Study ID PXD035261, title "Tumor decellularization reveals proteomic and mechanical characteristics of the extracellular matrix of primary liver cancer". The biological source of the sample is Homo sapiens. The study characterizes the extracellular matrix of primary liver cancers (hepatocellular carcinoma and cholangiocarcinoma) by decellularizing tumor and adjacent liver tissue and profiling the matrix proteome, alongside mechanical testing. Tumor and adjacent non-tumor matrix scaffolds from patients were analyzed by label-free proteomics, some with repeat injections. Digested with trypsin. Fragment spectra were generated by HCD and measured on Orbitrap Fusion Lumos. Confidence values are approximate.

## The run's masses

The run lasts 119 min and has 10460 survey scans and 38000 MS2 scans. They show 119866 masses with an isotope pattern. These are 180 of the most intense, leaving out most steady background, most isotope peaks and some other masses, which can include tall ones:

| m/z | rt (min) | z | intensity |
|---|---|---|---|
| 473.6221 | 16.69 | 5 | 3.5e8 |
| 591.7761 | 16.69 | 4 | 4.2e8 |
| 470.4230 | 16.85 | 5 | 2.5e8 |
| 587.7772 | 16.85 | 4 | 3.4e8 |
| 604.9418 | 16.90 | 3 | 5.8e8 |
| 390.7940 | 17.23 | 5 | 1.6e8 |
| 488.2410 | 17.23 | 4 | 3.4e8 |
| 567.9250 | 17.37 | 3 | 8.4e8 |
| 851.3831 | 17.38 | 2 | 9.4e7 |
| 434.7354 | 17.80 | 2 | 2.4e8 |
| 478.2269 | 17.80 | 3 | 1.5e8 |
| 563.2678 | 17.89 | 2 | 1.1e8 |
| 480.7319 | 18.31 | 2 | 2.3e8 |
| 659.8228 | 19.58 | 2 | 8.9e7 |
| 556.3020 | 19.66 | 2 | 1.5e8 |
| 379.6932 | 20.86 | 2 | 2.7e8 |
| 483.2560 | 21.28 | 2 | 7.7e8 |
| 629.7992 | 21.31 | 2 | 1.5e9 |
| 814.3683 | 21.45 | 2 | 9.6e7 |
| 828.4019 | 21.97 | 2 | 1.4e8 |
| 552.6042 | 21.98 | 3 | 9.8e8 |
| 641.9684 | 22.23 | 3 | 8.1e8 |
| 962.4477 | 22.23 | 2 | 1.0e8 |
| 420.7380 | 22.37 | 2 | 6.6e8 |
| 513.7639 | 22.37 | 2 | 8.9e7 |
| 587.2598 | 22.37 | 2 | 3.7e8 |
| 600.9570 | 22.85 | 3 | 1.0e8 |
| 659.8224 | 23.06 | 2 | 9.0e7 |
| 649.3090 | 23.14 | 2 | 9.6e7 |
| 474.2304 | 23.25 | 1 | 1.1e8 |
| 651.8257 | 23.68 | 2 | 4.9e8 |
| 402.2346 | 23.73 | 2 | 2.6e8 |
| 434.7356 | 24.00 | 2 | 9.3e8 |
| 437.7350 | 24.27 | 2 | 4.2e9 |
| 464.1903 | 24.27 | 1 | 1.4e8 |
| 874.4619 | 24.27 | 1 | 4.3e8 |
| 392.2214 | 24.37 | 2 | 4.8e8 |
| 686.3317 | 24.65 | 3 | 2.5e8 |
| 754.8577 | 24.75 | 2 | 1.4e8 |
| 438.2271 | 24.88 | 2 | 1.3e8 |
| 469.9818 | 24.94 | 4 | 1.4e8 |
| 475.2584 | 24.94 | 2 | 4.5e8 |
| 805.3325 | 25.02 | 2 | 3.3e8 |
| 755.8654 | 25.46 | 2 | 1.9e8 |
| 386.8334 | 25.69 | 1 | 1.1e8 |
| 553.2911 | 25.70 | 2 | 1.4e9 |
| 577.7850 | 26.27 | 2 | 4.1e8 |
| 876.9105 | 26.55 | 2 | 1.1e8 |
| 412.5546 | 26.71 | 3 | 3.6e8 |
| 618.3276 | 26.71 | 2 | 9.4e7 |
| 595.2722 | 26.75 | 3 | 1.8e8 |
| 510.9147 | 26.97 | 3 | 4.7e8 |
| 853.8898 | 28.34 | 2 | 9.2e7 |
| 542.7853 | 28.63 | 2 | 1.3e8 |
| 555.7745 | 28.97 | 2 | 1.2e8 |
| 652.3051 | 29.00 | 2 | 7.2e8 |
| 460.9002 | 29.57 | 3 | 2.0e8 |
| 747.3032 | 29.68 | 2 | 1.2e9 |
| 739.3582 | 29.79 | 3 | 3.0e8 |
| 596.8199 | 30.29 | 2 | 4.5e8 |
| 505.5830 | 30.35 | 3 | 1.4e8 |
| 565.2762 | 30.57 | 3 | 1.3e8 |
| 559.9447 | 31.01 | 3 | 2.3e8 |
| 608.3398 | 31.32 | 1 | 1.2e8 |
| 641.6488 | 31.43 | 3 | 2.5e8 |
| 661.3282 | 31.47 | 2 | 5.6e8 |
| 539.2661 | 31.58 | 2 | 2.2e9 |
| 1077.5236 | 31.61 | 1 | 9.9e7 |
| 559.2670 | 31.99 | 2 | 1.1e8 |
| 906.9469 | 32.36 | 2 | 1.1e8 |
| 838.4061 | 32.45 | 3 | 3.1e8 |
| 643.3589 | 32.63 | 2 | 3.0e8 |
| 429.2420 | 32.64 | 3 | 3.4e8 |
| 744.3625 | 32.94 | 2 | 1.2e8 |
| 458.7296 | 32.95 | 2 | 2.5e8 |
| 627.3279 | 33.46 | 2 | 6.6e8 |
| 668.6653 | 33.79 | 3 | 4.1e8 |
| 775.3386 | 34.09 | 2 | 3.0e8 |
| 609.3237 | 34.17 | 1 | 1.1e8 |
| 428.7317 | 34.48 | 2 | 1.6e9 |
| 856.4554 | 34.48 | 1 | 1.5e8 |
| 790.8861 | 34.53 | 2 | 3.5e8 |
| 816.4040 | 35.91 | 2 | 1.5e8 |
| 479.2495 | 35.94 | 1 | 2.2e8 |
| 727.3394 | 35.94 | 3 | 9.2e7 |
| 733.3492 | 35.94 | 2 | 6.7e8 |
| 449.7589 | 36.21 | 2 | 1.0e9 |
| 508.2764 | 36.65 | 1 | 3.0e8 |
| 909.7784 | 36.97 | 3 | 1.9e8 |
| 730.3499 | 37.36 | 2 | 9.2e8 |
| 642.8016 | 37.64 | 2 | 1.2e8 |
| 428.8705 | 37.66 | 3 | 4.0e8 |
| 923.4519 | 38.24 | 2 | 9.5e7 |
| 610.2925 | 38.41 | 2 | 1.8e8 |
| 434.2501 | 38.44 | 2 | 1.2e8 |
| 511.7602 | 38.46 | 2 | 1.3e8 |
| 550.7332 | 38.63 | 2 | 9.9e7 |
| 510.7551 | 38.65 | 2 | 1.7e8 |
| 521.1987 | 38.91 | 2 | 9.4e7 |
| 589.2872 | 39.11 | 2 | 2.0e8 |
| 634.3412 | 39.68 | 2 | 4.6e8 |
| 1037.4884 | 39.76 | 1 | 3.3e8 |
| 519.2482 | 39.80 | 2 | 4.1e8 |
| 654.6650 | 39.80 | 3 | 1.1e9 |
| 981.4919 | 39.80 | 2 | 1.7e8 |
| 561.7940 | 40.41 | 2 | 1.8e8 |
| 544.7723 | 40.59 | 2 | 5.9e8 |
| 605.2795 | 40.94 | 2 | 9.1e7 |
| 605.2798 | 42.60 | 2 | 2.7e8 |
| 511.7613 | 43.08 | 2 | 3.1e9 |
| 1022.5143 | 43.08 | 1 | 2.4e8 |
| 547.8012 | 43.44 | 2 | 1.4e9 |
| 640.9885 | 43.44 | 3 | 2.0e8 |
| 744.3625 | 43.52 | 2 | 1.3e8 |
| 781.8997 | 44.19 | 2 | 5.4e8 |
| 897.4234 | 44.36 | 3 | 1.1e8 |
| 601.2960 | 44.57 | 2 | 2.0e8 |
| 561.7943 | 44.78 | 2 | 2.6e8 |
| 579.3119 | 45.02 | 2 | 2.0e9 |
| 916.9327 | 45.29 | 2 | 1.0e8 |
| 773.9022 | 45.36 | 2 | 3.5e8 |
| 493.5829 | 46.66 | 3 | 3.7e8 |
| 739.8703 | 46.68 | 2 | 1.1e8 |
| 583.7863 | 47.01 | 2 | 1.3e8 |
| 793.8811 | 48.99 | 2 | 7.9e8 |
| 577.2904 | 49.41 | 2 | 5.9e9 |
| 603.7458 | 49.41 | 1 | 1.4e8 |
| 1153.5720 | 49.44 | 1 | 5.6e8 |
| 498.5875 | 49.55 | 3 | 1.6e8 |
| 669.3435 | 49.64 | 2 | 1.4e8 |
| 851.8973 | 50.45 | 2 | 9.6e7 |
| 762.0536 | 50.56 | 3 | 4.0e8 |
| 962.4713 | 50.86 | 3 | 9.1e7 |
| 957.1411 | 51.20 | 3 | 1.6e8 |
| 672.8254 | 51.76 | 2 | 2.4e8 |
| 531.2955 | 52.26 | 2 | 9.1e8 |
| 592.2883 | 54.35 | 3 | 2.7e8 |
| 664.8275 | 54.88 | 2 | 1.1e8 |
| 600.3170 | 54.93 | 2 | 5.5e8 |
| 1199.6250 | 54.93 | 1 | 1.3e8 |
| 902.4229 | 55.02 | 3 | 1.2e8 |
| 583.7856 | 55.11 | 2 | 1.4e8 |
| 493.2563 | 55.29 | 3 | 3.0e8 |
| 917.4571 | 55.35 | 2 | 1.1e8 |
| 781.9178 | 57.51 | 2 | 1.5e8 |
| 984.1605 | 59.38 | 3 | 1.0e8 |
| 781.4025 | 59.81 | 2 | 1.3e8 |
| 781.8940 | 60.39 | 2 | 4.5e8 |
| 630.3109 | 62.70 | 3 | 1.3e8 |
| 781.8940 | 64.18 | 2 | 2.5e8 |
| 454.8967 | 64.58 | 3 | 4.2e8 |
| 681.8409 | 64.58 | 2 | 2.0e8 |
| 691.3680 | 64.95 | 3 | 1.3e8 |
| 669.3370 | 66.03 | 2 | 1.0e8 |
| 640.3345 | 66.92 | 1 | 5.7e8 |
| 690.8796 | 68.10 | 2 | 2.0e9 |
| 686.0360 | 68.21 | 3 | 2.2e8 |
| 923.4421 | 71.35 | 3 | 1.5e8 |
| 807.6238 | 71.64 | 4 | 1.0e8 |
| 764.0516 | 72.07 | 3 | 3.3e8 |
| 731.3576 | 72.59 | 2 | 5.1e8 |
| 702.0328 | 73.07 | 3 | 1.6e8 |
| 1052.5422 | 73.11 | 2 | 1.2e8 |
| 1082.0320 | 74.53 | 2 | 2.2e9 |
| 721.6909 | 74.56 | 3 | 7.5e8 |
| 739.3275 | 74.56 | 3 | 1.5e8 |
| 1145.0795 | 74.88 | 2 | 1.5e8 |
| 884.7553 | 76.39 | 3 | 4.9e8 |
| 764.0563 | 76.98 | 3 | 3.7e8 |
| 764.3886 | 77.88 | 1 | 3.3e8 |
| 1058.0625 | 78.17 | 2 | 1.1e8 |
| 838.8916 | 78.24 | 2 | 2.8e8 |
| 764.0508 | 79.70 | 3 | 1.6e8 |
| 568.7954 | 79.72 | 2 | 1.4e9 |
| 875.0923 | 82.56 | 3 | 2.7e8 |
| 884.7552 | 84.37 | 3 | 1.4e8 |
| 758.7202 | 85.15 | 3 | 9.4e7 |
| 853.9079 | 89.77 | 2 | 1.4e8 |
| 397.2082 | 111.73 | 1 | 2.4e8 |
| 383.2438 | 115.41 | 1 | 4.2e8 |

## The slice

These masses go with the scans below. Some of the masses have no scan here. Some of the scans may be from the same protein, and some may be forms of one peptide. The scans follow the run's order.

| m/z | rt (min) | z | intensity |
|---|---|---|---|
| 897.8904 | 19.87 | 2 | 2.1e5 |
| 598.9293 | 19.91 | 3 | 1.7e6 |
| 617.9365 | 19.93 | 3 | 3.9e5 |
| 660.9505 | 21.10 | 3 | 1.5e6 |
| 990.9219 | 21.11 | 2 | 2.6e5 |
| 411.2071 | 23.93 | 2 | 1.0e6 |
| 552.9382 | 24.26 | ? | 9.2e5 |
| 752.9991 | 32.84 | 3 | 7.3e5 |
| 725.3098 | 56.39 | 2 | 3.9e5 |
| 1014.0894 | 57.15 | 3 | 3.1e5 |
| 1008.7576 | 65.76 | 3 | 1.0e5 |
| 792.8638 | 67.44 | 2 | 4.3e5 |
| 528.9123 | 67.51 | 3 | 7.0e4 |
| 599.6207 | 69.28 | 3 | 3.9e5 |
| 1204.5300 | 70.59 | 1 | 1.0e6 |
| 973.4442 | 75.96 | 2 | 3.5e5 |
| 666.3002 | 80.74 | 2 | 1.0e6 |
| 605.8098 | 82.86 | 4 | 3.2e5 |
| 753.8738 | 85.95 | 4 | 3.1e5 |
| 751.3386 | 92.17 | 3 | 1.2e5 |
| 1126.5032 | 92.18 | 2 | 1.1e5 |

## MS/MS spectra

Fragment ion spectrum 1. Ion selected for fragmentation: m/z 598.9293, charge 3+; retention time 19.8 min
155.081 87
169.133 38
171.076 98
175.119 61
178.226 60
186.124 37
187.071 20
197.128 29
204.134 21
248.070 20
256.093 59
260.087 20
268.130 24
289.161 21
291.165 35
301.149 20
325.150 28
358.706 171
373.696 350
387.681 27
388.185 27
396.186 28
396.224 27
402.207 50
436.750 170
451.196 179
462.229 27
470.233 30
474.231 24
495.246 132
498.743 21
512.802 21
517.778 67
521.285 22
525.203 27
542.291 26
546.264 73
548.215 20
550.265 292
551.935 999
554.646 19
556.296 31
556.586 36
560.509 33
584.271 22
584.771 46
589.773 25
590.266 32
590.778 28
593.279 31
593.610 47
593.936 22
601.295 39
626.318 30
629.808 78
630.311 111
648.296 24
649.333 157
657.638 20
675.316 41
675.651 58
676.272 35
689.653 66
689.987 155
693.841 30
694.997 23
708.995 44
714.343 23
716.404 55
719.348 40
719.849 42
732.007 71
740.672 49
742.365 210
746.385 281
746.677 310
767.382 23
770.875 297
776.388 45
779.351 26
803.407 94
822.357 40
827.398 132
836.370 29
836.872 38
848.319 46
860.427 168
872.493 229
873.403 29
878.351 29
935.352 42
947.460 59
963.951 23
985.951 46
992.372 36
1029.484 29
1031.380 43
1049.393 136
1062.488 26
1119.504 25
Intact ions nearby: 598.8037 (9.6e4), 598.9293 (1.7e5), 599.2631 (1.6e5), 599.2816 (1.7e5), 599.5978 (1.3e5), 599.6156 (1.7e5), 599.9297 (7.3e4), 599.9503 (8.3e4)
Assignment: GKDSC[Carbamidomethyl]QGDSGGPVVC[Carbamidomethyl]SGK - 99%
Peak assignments:
186.12: b(2)
204.13: y(2)
260.09: int GDS
291.17: y(3)
301.15: b(3)
373.70: y(7)^2
388.19: b(4)
402.21: y(8)^2
451.20: y(4)
474.23: y(10)^2
525.20: b(11)^2
548.22: b(5)
550.27: y(5)
649.33: y(6)
676.27: b(6)
746.39: y(7)
803.41: y(8)
848.32: b(8)
860.43: y(9)
935.35: b(9)
947.46: y(10)
992.37: b(10)
1031.38: b(11)-H2O
1049.39: b(11)
1062.49: y(11)
1119.50: y(12)

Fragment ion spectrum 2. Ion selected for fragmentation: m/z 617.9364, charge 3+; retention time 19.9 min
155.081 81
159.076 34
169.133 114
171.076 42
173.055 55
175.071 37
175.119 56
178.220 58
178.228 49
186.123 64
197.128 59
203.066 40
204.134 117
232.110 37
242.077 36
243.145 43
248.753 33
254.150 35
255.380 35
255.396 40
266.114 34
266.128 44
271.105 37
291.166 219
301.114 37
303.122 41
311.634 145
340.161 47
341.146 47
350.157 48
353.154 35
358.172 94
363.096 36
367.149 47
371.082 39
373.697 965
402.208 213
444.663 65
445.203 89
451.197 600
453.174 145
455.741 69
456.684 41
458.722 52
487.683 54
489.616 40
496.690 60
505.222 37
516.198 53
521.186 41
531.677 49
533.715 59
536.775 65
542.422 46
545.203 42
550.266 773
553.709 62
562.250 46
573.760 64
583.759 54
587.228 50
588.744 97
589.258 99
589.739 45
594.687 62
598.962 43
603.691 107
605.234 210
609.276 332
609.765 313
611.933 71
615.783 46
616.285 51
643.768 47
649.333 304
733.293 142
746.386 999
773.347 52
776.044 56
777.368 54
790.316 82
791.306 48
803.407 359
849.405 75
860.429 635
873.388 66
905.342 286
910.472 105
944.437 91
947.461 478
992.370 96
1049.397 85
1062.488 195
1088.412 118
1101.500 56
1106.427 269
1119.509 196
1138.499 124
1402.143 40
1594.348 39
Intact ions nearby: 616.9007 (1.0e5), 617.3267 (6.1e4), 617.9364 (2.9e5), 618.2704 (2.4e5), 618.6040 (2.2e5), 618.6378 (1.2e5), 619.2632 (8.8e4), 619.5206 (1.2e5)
Against scan 1, the neutral mass is about 57.02 Da heavier. The two peak together, so the shorter may have broken off the longer in the ion source. Shared peaks include scan 1's y(7), y(7)^2, y(8), y(8)^2, y(9), y(10), y(11) and y(12). Moved by the same mass: that scan's b(2) to 243.15 (b(3) here), b(3) to 358.17 (b(4) here), b(4) to 445.20 (b(5) here), b(5) to 605.23 (b(6) here), b(6) to 733.29 (b(7) here).
Assignment: GGKDSC[Carbamidomethyl]QGDSGGPVVC[Carbamidomethyl]SGK - 99%
Peak assignments:
155.08: int GP
169.13: int PV-CO
171.08: b(4)-NH3^2
173.06: int GD
175.07: int DS-CO
186.12: y(2)-H2O
197.13: int PV
203.07: int DS
204.13: y(2)
243.15: b(3)
254.15: int GPV
291.17: y(3)
301.11: int QGD
303.12: b(6)^2
340.16: b(4)-H2O
341.15: b(4)-NH3
358.17: b(4)
363.10: int DSC[Carbamidomethyl]
367.15: b(7)^2
373.70: y(7)^2
402.21: y(8)^2
444.66: b(9)-NH3^2
445.20: b(5)
451.20: y(4)
453.17: b(9)^2
487.68: b(10)-H2O^2
496.69: b(10)^2
516.20: b(11)-H2O^2
545.20: b(12)-NH3^2
550.27: y(5)
553.71: b(12)^2
587.23: b(6)-H2O
605.23: b(6)
611.93: precursor-H2O^3
649.33: y(6)
733.29: b(7)
746.39: y(7)
790.32: b(8)
803.41: y(8)
860.43: y(9)
905.34: b(9)
947.46: y(10)
992.37: b(10)
1049.40: b(11)
1062.49: y(11)
1088.41: b(12)-H2O
1101.50: y(12)-H2O
1119.51: y(12)

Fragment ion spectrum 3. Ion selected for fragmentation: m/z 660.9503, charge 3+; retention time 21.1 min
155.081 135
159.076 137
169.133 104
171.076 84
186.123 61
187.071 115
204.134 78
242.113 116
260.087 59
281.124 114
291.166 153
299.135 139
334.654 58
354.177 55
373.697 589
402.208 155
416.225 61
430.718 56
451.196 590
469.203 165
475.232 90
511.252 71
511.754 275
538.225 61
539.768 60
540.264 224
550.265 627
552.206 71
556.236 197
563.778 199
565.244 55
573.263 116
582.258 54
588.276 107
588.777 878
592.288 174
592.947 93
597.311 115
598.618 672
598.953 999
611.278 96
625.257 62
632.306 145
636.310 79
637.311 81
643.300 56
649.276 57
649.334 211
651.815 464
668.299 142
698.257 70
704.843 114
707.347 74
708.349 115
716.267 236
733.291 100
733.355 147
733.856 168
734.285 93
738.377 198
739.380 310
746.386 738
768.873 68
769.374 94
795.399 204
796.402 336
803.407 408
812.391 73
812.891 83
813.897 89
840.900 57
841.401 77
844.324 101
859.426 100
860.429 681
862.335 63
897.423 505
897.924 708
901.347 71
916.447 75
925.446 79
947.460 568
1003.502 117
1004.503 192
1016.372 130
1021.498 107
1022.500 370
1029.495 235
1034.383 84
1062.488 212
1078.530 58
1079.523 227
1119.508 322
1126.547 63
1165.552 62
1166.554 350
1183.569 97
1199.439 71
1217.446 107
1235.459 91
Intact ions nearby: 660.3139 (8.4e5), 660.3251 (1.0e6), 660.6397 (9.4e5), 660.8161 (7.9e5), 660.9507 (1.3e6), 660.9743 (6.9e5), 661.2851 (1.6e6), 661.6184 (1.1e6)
Relative to scan 2, the neutral mass is about 129.04 Da heavier. Recurring here: scan 2's y(7), y(7)^2, y(8), y(8)^2, y(9), y(10), y(11) and y(12). Moved by the same mass: that scan's b(7) to 862.34 (b(8) here), b(9) to 1034.38 (b(10) here).
Assignment: EGGKDSC[Carbamidomethyl]QGDSGGPVVC[Carbamidomethyl]SGK - 99%
Peak assignments:
159.08: a(2)
186.12: y(2)-H2O
187.07: b(2)
204.13: y(2)
260.09: int GDS
291.17: y(3)
299.14: int SGGP
354.18: b(4)-H2O
373.70: y(7)^2
402.21: y(8)^2
430.72: y(9)^2
451.20: y(4)
469.20: b(5)-H2O
550.27: y(5)
552.21: b(11)-H2O^2
556.24: b(6)-H2O
632.31: y(6)-NH3
649.33: y(6)
716.27: b(7)-H2O
746.39: y(7)
803.41: y(8)
844.32: b(8)-H2O
860.43: y(9)
862.34: b(8)
901.35: b(9)-H2O
947.46: y(10)
1016.37: b(10)-H2O
1034.38: b(10)
1062.49: y(11)
1119.51: y(12)
1217.45: b(13)-H2O
1235.46: b(13)

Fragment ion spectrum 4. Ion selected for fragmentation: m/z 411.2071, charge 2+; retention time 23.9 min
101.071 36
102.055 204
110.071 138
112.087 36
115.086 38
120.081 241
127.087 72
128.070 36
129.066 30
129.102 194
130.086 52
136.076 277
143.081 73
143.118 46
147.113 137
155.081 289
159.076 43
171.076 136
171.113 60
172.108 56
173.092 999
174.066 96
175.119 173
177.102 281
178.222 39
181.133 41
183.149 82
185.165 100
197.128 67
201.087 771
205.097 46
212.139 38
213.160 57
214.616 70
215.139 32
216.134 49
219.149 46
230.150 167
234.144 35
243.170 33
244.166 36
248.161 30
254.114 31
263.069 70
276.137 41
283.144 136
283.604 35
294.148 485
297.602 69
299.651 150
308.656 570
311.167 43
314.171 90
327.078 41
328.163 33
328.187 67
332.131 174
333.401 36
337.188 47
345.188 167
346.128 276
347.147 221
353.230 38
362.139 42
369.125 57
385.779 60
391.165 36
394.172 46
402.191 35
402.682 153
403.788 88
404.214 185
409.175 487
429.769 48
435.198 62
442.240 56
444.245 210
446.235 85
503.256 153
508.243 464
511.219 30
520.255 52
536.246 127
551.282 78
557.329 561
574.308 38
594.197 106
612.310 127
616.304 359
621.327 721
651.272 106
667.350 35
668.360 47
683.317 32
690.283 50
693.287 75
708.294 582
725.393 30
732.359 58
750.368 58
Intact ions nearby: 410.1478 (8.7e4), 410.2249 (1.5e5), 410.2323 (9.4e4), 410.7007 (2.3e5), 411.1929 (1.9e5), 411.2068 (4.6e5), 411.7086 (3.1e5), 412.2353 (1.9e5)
Assignment: AQ[Deamidated]LVDM[Oxidation]K - 99%
Peak assignments:
129.10: y(1)-H2O
130.09: y(1)-NH3
147.11: y(1)
173.09: a(2)
201.09: b(2)
230.15: y(2)-CH4SO
276.14: y(2)-H2O
294.15: y(2)
311.17: y(5)^2
314.17: b(3)
328.19: int LVD
362.14: int VDM[Oxidation]
391.17: y(3)-H2O
409.18: y(3)
444.25: y(4)-CH4SO
508.24: y(4)
557.33: y(5)-CH4SO
621.33: y(5)
732.36: y(6)-H2O
750.37: y(6)

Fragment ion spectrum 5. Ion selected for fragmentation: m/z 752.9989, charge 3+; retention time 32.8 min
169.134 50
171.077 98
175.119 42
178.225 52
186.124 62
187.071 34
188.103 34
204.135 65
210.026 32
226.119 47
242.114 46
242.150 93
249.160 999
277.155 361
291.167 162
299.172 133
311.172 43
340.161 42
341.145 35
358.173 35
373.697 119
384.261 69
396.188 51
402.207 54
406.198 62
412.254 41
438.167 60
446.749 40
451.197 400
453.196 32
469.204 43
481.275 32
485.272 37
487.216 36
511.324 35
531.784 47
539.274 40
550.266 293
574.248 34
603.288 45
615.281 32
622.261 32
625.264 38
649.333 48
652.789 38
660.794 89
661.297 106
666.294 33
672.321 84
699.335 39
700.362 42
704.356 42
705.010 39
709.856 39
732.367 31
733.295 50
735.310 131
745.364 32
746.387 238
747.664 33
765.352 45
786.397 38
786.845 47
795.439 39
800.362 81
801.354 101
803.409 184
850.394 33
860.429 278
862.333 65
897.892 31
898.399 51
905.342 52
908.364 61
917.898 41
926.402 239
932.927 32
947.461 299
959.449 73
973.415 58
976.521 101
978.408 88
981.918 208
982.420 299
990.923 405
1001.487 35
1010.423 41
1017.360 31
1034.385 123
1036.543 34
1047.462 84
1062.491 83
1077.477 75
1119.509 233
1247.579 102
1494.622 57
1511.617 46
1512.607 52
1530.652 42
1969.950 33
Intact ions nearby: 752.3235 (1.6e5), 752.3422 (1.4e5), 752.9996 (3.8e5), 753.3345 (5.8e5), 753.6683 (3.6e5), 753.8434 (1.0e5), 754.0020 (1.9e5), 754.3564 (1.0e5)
Compared with scan 3, this peptide measures about 276.15 Da heavier. The peaks in common include scan 3's y(7), y(7)^2, y(8), y(8)^2, y(9), y(10), y(11) and y(12). Moved by the same mass: that scan's b(13) to 1511.62 (b(15) here).
Assignment: YLEGGKDSC[Carbamidomethyl]QGDSGGPVVC[Carbamidomethyl]SGK - 99%
Peak assignments:
186.12: y(2)-H2O
187.07: int EG
204.14: y(2)
249.16: a(2)
277.16: b(2)
291.17: y(3)
311.17: int GGPV
358.17: int GGKD
373.70: y(7)^2
402.21: y(8)^2
406.20: b(3)
451.20: y(4)
550.27: y(5)
615.28: y(13)-H2O^2
649.33: y(6)
746.39: y(7)
803.41: y(8)
850.39: b(8)
860.43: y(9)
897.89: y(18)^2
898.40: y(18)^2 M+1
917.90: y(19)-NH3^2
926.40: y(19)^2
947.46: y(10)
981.92: y(20)-H2O^2
982.42: y(20)-H2O^2 M+1
990.92: y(20)^2
1010.42: b(9)
1047.46: y(21)^2
1062.49: y(11)
1119.51: y(12)
1247.58: y(13)
1494.62: y(15)
1511.62: b(15)
1512.61: b(15) M+1

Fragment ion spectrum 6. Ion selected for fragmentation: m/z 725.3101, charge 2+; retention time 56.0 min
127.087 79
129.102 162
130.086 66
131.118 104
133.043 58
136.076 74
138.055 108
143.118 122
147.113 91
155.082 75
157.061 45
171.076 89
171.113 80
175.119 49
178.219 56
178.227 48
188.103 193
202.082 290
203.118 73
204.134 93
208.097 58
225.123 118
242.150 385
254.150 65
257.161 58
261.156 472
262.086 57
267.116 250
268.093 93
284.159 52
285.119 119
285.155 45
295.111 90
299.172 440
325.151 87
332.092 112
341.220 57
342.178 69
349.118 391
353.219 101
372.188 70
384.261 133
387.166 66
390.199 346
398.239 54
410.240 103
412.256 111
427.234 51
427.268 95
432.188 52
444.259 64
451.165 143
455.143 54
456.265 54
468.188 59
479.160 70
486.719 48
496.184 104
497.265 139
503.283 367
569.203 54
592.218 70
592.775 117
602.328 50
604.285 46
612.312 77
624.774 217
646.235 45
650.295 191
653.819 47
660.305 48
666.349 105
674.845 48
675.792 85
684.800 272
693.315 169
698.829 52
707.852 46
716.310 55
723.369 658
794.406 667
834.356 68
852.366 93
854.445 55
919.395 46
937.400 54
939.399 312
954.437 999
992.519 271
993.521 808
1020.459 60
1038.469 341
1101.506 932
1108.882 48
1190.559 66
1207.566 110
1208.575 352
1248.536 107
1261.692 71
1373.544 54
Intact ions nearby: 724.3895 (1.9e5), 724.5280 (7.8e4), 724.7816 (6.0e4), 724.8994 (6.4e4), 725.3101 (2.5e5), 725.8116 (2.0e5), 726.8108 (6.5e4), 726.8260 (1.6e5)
Assignment: SNM[Oxidation]FC[Carbamidomethyl]AGYLEGGK - 99%
Peak assignments:
129.10: y(1)-H2O
130.09: y(1)-NH3
133.04: immonium C(cam)
136.08: immonium Y
147.11: y(1)
202.08: b(2)
204.13: y(2)
261.16: y(3)
262.09: int NM[Oxidation]
267.12: int M[Oxidation]F-CO
285.12: b(3)-CH4SO
295.11: int M[Oxidation]F
332.09: b(3)-NH3
349.12: b(3)
372.19: y(4)-H2O
390.20: y(4)
432.19: b(4)-CH4SO
455.14: int M[Oxidation]FC[Carbamidomethyl]
468.19: a(4)
479.16: b(4)-NH3
496.18: b(4)
503.28: y(5)
592.22: b(5)-CH4SO
592.78: y(11)-CH4SO^2
624.77: y(11)^2
666.35: y(6)
693.32: precursor-CH4SO^2
716.31: precursor-H2O^2
723.37: y(7)
794.41: y(8)
954.44: y(9)
1101.51: y(10)
1248.54: y(11)

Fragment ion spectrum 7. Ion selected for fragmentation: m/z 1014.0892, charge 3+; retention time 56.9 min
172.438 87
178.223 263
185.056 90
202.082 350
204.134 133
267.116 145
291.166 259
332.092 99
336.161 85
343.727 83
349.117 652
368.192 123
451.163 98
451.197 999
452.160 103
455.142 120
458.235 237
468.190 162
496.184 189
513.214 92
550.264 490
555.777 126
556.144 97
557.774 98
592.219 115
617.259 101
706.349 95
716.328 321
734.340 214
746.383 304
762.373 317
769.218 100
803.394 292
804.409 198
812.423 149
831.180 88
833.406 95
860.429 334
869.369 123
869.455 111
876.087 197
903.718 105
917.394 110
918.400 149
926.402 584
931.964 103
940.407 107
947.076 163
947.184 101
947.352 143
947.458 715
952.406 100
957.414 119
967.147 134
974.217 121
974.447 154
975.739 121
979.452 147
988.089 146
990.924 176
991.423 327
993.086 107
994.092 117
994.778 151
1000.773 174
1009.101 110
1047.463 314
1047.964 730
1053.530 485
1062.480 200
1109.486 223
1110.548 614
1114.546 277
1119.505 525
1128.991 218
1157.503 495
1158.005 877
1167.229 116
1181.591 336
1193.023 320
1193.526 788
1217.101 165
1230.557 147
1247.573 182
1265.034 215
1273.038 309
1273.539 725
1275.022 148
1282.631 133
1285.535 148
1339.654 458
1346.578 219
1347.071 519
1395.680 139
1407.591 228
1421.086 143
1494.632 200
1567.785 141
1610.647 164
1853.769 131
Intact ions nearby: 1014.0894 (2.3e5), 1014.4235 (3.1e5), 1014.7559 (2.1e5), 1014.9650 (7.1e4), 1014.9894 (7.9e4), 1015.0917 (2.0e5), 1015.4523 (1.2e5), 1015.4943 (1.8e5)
Compared with scan 6, the neutral mass is about 1590.64 Da heavier. The peaks in common include scan 6's b(2), b(3), b(4) and y(2).
Assignment: SNM[Oxidation]FC[Carbamidomethyl]AGYLEGGKDSC[Carbamidomethyl]QGDSGGPVVC[Carbamidomethyl]SGK - 99%
Peak assignments:
185.06: b(2)-NH3
202.08: b(2)
204.13: y(2)
291.17: y(3)
332.09: b(3)-NH3
349.12: b(3)
451.20: y(4)
452.16: int C[Carbamidomethyl]AGY
455.14: int M[Oxidation]FC[Carbamidomethyl]
468.19: a(4)
496.18: b(4)
550.26: y(5)
592.22: b(5)-CH4SO
746.38: y(7)
803.39: y(8)
860.43: y(9)
869.37: y(17)^2
917.39: y(19)-H2O^2
926.40: y(19)^2
947.46: y(10)
990.92: y(20)^2
991.42: y(20)^2 M+1
1047.46: y(21)^2
1047.96: y(21)^2 M+1
1062.48: y(11)
1119.51: y(12)
1128.99: y(22)^2
1157.50: y(23)^2
1158.01: y(23)^2 M+1
1193.02: y(24)^2
1193.53: y(24)^2 M+1
1230.56: y(13)-NH3
1247.57: y(13)
1273.04: y(25)^2
1273.54: y(25)^2 M+1
1346.58: y(26)^2
1347.07: y(26)^2 M+1
1407.59: y(14)
1494.63: y(15)

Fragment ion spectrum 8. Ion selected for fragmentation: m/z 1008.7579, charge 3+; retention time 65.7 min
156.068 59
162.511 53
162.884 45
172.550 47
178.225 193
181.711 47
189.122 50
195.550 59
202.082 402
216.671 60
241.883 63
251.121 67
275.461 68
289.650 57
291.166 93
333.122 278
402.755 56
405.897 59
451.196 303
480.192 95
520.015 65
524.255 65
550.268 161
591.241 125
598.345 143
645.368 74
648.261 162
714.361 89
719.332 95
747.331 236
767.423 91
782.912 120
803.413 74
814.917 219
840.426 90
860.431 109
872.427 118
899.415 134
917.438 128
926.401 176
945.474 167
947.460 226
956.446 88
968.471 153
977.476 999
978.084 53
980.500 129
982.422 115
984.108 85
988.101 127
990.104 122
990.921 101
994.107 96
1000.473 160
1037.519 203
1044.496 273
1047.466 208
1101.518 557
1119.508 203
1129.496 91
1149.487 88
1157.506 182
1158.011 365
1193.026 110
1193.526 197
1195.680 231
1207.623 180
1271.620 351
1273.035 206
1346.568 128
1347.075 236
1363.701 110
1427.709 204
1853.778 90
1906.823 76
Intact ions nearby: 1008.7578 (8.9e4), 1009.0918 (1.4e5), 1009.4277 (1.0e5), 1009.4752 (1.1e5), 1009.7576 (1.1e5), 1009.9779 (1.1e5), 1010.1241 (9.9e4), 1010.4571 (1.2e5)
Relative to scan 7, the neutral mass is about 15.99 Da lighter. Recurring here: scan 7's y(12), y(19)^2, y(20)^2, y(21)^2, y(23)^2, y(24)^2, y(25)^2 and y(26)^2. Moved by the same mass: scan 7's b(3) to 333.12, b(4) to 480.19.
Assignment: SNMFC[Carbamidomethyl]AGYLEGGKDSC[Carbamidomethyl]QGDSGGPVVC[Carbamidomethyl]SGK - 99%
Peak assignments:
202.08: b(2)
291.17: y(3)
333.12: b(3)
451.20: y(4)
480.19: b(4)
550.27: y(5)
803.41: y(8)
860.43: y(9)
926.40: y(19)^2
947.46: y(10)
990.92: y(20)^2
1047.47: y(21)^2
1119.51: y(12)
1157.51: y(23)^2
1158.01: y(23)^2 M+1
1193.03: y(24)^2
1193.53: y(24)^2 M+1
1273.04: y(25)^2
1346.57: y(26)^2
1347.08: y(26)^2 M+1

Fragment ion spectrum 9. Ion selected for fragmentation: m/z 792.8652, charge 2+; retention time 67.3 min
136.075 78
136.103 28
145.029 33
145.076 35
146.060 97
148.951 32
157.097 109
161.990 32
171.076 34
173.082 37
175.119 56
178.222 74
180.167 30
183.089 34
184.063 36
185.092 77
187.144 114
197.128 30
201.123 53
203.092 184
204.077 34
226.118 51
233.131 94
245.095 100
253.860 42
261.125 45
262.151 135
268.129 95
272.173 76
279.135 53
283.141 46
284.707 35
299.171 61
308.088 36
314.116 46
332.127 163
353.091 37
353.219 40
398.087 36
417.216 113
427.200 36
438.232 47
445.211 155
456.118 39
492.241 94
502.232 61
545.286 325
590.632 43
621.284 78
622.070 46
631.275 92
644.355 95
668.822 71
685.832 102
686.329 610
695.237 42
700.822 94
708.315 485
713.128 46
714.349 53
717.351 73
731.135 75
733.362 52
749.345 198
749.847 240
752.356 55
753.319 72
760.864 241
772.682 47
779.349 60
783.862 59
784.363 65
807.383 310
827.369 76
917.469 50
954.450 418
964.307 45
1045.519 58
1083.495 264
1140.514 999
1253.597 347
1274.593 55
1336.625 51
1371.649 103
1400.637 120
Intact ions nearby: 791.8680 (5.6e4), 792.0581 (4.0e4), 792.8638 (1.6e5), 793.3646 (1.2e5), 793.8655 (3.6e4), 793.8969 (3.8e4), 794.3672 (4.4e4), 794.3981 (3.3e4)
Assignment: SPM[Oxidation]LGEFVSETESR - 99%
Peak assignments:
157.10: a(2)
175.12: y(1)
185.09: b(2)
233.13: int M[Oxidation]L-CO
245.10: int PM[Oxidation]
261.13: int M[Oxidation]L
262.15: y(2)
268.13: b(3)-CH4SO
314.12: b(3)-H2O
332.13: b(3)
417.22: a(4)
427.20: b(4)-H2O
438.23: b(5)-CH4SO
445.21: b(4)
492.24: y(4)
502.23: b(5)
621.28: y(5)
631.28: b(6)
668.82: y(12)-CH4SO^2
700.82: y(12)^2
708.32: y(6)
714.35: b(7)-CH4SO
717.35: y(13)-CH4SO^2
749.35: y(13)^2
749.85: y(13)^2 M+1
760.86: precursor-CH4SO^2
783.86: precursor-H2O^2
784.36: precursor-H2O^2 M+1
807.38: y(7)
954.45: y(8)
1083.50: y(9)
1140.51: y(10)
1253.60: y(11)
1400.64: y(12)

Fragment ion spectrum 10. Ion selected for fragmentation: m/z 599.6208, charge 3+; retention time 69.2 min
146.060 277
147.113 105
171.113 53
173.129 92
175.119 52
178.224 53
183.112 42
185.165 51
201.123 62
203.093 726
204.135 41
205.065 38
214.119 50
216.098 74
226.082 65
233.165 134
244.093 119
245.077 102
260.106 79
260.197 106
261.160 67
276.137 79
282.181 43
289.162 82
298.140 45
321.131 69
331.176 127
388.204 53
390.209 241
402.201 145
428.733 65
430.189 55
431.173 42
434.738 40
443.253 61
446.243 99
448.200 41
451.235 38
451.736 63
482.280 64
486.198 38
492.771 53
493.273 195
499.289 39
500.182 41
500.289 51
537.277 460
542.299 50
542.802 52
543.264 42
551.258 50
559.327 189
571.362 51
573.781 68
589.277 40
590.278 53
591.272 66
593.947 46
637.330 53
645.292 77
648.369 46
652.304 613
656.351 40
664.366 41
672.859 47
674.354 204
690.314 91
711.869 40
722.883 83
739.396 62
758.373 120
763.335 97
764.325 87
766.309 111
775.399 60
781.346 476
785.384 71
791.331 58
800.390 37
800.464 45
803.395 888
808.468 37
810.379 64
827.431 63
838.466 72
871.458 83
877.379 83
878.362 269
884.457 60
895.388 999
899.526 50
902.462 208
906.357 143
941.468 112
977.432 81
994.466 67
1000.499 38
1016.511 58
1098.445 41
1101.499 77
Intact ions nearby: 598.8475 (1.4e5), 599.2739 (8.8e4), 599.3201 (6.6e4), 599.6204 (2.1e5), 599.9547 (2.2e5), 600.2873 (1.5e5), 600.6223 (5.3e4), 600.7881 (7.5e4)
Assignment: M[Oxidation]KGLIDEVNQ[Deamidated]DFTNR - 99%
Peak assignments:
171.11: int GL
175.12: y(1)
214.12: int VN
216.10: int TN
244.09: int NQ[Deamidated]
245.08: int DE
276.14: b(2)
289.16: y(2)
390.21: y(3)
402.20: b(7)^2
446.24: b(4)
448.20: y(7)^2
451.74: b(8)^2
537.28: y(4)
542.30: b(5)-NH3
559.33: b(5)
593.95: precursor-NH3^3
652.30: y(5)
674.35: b(6)
739.40: b(7)-CH4SO
763.34: y(6)-H2O
764.33: y(6)-NH3
775.40: a(7)
781.35: y(6)
785.38: b(7)-H2O
803.40: b(7)
838.47: b(8)-CH4SO
877.38: y(7)-H2O
878.36: y(7)-NH3
884.46: b(8)-H2O
895.39: y(7)
902.46: b(8)
977.43: y(8)-NH3
994.47: y(8)
1016.51: b(9)

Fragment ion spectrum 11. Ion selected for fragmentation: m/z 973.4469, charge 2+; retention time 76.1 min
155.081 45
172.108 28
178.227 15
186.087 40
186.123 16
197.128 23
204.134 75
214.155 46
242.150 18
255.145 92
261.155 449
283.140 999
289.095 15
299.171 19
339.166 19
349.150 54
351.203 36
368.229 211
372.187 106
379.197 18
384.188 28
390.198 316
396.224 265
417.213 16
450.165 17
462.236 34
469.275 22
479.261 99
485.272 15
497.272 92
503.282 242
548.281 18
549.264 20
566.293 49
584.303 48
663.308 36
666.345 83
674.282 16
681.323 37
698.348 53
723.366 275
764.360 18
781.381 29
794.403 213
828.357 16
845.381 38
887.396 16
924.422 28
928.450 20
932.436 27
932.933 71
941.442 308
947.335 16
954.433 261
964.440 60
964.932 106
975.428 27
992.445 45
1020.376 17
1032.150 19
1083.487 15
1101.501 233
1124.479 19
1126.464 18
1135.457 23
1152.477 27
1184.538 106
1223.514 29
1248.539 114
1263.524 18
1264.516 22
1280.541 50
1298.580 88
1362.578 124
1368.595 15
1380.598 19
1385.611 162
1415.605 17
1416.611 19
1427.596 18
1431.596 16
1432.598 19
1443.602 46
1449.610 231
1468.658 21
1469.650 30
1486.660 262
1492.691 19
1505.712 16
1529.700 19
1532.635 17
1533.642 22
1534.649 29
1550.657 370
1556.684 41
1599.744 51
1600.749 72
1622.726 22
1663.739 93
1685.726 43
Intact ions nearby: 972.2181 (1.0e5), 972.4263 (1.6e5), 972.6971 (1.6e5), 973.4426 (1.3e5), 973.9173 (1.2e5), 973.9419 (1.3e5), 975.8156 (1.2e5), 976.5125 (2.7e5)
Relative to scan 6, this peptide measures about 496.27 Da heavier. Shared peaks include that scan's y(4), y(5), y(6), y(7), y(8), y(9), y(10) and y(11). Shifted by that mass: that scan's b(2) to 698.35 (b(7) here), b(3) to 845.38 (b(8) here), b(4) to 992.45 (b(9) here).
Assignment: PGQITSNM[Oxidation]FC[Carbamidomethyl]AGYLEGGK - 99%
Peak assignments:
155.08: b(2)
186.09: int GQ
186.12: y(2)-H2O
204.13: y(2)
214.16: int QI-CO
242.15: int QI
255.15: a(3)
261.16: y(3)
283.14: b(3)
289.10: int C[Carbamidomethyl]AG
299.17: int GQI
368.23: a(4)
372.19: y(4)-H2O
379.20: b(4)-NH3
390.20: y(4)
396.22: b(4)
450.17: int TSNM[Oxidation]
469.28: a(5)
479.26: b(5)-H2O
485.27: y(5)-H2O
497.27: b(5)
503.28: y(5)
566.29: b(6)-H2O
584.30: b(6)
666.35: y(6)
681.32: b(7)-NH3
698.35: b(7)
723.37: y(7)
781.38: b(8)-CH4SO
794.40: y(8)
828.36: b(8)-NH3
845.38: b(8)
887.40: y(16)-H2O^2
928.45: b(9)-CH4SO
941.44: precursor-CH4SO^2
954.43: y(9)
964.44: precursor-H2O^2
964.93: precursor-NH3^2
975.43: b(9)-NH3
992.45: b(9)
1083.49: y(10)-H2O
1101.50: y(10)
1124.48: a(10)
1135.46: b(10)-NH3
1152.48: b(10)
1184.54: y(11)-CH4SO
1223.51: b(11)
1248.54: y(11)
1280.54: b(12)
1298.58: y(12)-CH4SO
1362.58: y(12)
1385.61: y(13)-CH4SO
1415.61: a(13)
1416.61: a(13) M+1
1431.60: y(13)-H2O
1432.60: y(13)-NH3
1443.60: b(13)
1449.61: y(13)
1486.66: y(14)-CH4SO
1492.69: b(14)-CH4SO
1532.64: y(14)-H2O
1533.64: y(14)-NH3
1534.65: y(14)-NH3 M+1
1550.66: y(14)
1556.68: b(14)
1599.74: y(15)-CH4SO
1600.75: y(15)-CH4SO M+1
1663.74: y(15)
1685.73: b(15)

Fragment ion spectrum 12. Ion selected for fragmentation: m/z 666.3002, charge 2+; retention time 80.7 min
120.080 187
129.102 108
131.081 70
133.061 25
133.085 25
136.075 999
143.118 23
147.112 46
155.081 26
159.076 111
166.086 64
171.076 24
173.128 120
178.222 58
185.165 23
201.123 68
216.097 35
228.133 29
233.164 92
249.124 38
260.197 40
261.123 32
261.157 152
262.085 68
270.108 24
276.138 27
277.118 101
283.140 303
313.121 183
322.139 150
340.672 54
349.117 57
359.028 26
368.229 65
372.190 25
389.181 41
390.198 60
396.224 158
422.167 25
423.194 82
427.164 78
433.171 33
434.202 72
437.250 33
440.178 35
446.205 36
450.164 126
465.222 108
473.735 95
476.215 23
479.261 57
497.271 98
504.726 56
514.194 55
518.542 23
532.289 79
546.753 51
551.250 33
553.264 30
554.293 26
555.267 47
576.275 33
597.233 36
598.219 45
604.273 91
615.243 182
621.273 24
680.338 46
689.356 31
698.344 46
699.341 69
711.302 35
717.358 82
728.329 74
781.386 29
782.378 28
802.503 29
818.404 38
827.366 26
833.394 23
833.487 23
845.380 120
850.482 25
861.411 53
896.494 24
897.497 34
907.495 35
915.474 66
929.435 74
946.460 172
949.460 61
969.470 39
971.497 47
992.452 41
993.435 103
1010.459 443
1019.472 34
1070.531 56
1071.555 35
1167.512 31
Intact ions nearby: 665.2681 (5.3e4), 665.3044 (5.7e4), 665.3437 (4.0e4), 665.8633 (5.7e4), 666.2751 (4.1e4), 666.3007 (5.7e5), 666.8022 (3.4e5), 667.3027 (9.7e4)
Assignment: SAYPGQITSNM[Oxidation]F - 99%
Peak assignments:
120.08: immonium F
131.08: a(2)
136.08: immonium Y
155.08: int PG
159.08: b(2)
166.09: y(1)
249.12: y(2)-CH4SO
261.12: int YP
262.09: int NM[Oxidation]
283.14: int PGQ
313.12: y(2)
322.14: b(3)
349.12: int SNM[Oxidation]
389.18: int AYPG
396.22: int PGQI
427.16: y(3)
446.21: int YPGQ
450.16: int TSNM[Oxidation]
476.22: b(5)
497.27: int PGQIT
514.19: y(4)
576.28: a(6)
597.23: y(5)-H2O
598.22: y(5)-NH3
604.27: b(6)
615.24: y(5)
689.36: a(7)
699.34: b(7)-H2O
711.30: y(6)-NH3
717.36: b(7)
728.33: y(6)
818.40: b(8)
946.46: y(9)-CH4SO
992.45: y(9)-H2O
993.44: y(9)-NH3
1010.46: y(9)
1019.47: b(10)

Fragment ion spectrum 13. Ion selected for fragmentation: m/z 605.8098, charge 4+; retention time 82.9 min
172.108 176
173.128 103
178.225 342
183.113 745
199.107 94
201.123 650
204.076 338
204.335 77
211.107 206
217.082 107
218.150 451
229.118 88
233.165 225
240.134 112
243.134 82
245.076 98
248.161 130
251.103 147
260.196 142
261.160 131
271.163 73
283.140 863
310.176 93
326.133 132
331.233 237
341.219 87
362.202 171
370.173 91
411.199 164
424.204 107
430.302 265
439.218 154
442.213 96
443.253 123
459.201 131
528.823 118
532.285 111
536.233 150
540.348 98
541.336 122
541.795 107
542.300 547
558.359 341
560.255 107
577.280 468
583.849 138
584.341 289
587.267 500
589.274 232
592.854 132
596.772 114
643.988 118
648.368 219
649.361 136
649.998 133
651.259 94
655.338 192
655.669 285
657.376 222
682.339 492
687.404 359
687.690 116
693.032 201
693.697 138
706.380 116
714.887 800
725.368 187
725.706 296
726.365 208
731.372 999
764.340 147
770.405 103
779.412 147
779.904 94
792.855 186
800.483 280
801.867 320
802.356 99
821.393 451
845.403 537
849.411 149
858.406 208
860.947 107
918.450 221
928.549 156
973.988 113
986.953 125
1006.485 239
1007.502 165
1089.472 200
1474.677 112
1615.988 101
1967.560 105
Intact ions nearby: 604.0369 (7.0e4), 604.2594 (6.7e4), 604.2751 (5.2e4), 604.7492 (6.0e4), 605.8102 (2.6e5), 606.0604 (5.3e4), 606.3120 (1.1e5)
Assignment: EVDLKDYEDQ[Deamidated]QKQLEQVIAK - 90% or EVDLKDYEDQQ[Deamidated]KQLEQVIAK - 10%
Peak assignments (top candidate):
201.12: a(2)
211.11: b(2)-H2O
217.08: int ED-CO
218.15: y(2)
229.12: b(2)
243.13: int LE
245.08: int ED
326.13: b(3)-H2O
331.23: y(3)
341.22: int QVI
430.30: y(4)
439.22: b(4)-H2O
528.82: y(9)^2
536.23: int KDYE
541.34: y(5)-NH3
558.36: y(5)
583.85: y(10)-H2O^2
584.34: y(10)-NH3^2
592.85: y(10)^2
648.37: y(11)-H2O^2
655.34: y(16)^3
655.67: y(16)^3 M+1
657.38: y(11)^2
682.34: b(6)-H2O
687.40: y(6)
693.03: y(17)^3
706.38: y(12)-NH3^2
714.89: y(12)^2
731.37: y(18)^3
770.41: y(13)-H2O^2
779.41: y(13)^2
800.48: y(7)
801.87: b(13)-H2O^2
802.36: b(13)-NH3^2
845.40: b(7)-H2O
858.41: b(14)-H2O^2
860.95: y(14)^2
918.45: y(15)^2
928.55: y(8)
973.99: y(16)-NH3^2
986.95: b(16)-H2O^2
1089.47: b(9)-H2O
1474.68: b(12)-H2O

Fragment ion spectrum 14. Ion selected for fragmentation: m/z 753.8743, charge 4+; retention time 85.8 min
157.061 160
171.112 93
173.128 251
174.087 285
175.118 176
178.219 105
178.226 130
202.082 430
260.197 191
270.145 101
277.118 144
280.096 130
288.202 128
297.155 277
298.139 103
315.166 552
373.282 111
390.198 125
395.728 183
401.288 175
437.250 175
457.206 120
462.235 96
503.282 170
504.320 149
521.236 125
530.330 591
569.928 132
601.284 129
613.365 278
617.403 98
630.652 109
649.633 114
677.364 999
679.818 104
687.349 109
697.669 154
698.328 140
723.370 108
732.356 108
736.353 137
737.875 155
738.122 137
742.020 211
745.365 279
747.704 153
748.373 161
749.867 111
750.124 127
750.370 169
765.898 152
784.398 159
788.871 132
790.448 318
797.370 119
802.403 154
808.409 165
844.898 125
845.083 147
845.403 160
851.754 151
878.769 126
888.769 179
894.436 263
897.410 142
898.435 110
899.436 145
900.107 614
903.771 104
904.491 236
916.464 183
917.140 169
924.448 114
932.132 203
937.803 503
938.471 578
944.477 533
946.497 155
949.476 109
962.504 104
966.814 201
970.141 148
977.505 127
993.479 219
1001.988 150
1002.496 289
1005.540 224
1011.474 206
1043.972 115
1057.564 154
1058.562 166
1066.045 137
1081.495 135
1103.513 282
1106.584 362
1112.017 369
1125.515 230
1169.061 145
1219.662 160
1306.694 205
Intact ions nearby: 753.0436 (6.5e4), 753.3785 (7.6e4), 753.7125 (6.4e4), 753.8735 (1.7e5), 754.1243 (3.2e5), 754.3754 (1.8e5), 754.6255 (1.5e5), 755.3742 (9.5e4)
Assignment: NSLFEYQKN[Deamidated]NKDSHSLTTNIM[Oxidation]EILR - 80% or NSLFEYQKNN[Deamidated]KDSHSLTTNIM[Oxidation]EILR - 15%
Peak assignments (top candidate):
174.09: a(2)
175.12: y(1)
202.08: b(2)
277.12: int FE
288.20: y(2)
297.16: b(3)-H2O
298.14: b(3)-NH3
315.17: b(3)
395.73: y(6)^2
401.29: y(3)
462.24: b(4)
530.33: y(4)
613.37: y(5)-CH4SO
677.36: y(5)
737.88: precursor-CH4SO^4
738.12: precursor-CH4SO^4 M+1
765.90: y(13)^2
790.45: y(6)
897.41: b(15)^2
900.11: y(22)^3
904.49: y(7)
937.80: y(23)^3
944.48: y(16)^2
966.81: y(24)^3
1001.99: y(17)^2
1002.50: y(17)^2 M+1
1005.54: y(8)
1066.05: y(18)^2
1103.51: b(19)-NH3^2
1106.58: y(9)
1112.02: b(19)^2
1125.52: b(9)
1219.66: y(10)
1306.69: y(11)

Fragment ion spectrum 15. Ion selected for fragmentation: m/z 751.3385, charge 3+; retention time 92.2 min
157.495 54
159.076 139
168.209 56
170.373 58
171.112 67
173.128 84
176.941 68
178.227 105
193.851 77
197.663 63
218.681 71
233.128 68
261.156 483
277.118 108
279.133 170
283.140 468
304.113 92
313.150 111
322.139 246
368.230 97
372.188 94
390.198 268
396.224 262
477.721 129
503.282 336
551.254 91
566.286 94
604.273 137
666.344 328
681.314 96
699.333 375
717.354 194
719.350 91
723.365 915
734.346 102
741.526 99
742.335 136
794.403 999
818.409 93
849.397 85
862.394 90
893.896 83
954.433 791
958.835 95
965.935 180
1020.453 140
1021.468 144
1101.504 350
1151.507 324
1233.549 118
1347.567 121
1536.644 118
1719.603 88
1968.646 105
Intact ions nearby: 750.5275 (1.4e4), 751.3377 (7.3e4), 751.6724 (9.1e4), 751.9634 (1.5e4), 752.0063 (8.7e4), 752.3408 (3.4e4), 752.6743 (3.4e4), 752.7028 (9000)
Compared with scan 11, the neutral mass is about 306.11 Da heavier. The peaks in common include scan 11's y(3), y(4), y(5), y(6), y(7), y(8), y(9) and y(10). Shifted by that mass: that scan's b(8) to 1151.51 (b(11) here).
Assignment: SAYPGQITSN[Deamidated]MFC[Carbamidomethyl]AGYLEGGK - 98%
Peak assignments:
159.08: b(2)
261.16: y(3)
283.14: int PGQ
304.11: int TSN[Deamidated]
322.14: b(3)
372.19: y(4)-H2O
390.20: y(4)
396.22: int PGQI
477.72: y(9)^2
503.28: y(5)
551.25: y(10)^2
604.27: b(6)
666.34: y(6)
717.35: b(7)
723.37: y(7)
794.40: y(8)
818.41: b(8)
954.43: y(9)
965.94: y(18)^2
1020.45: b(10)
1101.50: y(10)
1151.51: b(11)
1347.57: y(12)

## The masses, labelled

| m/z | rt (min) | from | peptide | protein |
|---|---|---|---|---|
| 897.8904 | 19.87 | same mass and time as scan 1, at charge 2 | GKDSC[Carbamidomethyl]QGDSGGPVVC[Carbamidomethyl]SGK | PRSS1 of Bos taurus, a contaminant |
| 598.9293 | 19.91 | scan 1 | GKDSC[Carbamidomethyl]QGDSGGPVVC[Carbamidomethyl]SGK | PRSS1 of Bos taurus, a contaminant |
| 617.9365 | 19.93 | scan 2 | GGKDSC[Carbamidomethyl]QGDSGGPVVC[Carbamidomethyl]SGK | PRSS1 of Bos taurus, a contaminant |
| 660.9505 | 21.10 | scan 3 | EGGKDSC[Carbamidomethyl]QGDSGGPVVC[Carbamidomethyl]SGK | PRSS1 of Bos taurus, a contaminant |
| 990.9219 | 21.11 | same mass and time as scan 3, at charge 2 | EGGKDSC[Carbamidomethyl]QGDSGGPVVC[Carbamidomethyl]SGK | PRSS1 of Bos taurus, a contaminant |
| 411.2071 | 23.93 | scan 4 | AQ[Deamidated]LVDM[Oxidation]K | FGA |
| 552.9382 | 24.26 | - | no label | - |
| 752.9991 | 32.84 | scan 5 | YLEGGKDSC[Carbamidomethyl]QGDSGGPVVC[Carbamidomethyl]SGK | PRSS1 of Bos taurus, a contaminant |
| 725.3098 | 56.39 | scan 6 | SNM[Oxidation]FC[Carbamidomethyl]AGYLEGGK | PRSS1 of Bos taurus, a contaminant |
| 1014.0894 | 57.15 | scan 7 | SNM[Oxidation]FC[Carbamidomethyl]AGYLEGGKDSC[Carbamidomethyl]QGDSGGPVVC[Carbamidomethyl]SGK | PRSS1 of Bos taurus, a contaminant |
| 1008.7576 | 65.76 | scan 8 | SNMFC[Carbamidomethyl]AGYLEGGKDSC[Carbamidomethyl]QGDSGGPVVC[Carbamidomethyl]SGK | PRSS1 of Bos taurus, a contaminant |
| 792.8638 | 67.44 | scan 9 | SPM[Oxidation]LGEFVSETESR | FGA |
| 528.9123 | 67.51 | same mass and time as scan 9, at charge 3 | SPM[Oxidation]LGEFVSETESR | FGA |
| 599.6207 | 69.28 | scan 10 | M[Oxidation]KGLIDEVNQ[Deamidated]DFTNR | FGA |
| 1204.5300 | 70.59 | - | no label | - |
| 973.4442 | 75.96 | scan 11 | PGQITSNM[Oxidation]FC[Carbamidomethyl]AGYLEGGK | PRSS1 of Bos taurus, a contaminant |
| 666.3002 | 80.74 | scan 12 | SAYPGQITSNM[Oxidation]F | PRSS1 of Bos taurus, a contaminant |
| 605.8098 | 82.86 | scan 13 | EVDLKDYEDQ[Deamidated]QKQLEQVIAK (site uncertain) | FGA |
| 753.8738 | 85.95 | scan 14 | NSLFEYQKN[Deamidated]NKDSHSLTTNIM[Oxidation]EILR (site uncertain) | FGA |
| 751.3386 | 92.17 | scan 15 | SAYPGQITSN[Deamidated]MFC[Carbamidomethyl]AGYLEGGK | PRSS1 of Bos taurus, a contaminant |
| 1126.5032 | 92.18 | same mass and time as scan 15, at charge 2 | SAYPGQITSN[Deamidated]MFC[Carbamidomethyl]AGYLEGGK | PRSS1 of Bos taurus, a contaminant |

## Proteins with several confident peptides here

- Scans 1, 2, 3, 5, 6, 7, 8, 11, 12 and 15: 9 peptides of Serine protease 1 (PRSS1, P00760, Bos taurus), a common contaminant. These scans cover residues 173-209 of its 246 residues.
- Scans 4, 9, 10, 13 and 14: 5 peptides of Fibrinogen alpha chain (FGA, P02671). These scans cover residues 70-84, 90-114, 161-167, 191-210 and 534-547 of its 866 residues.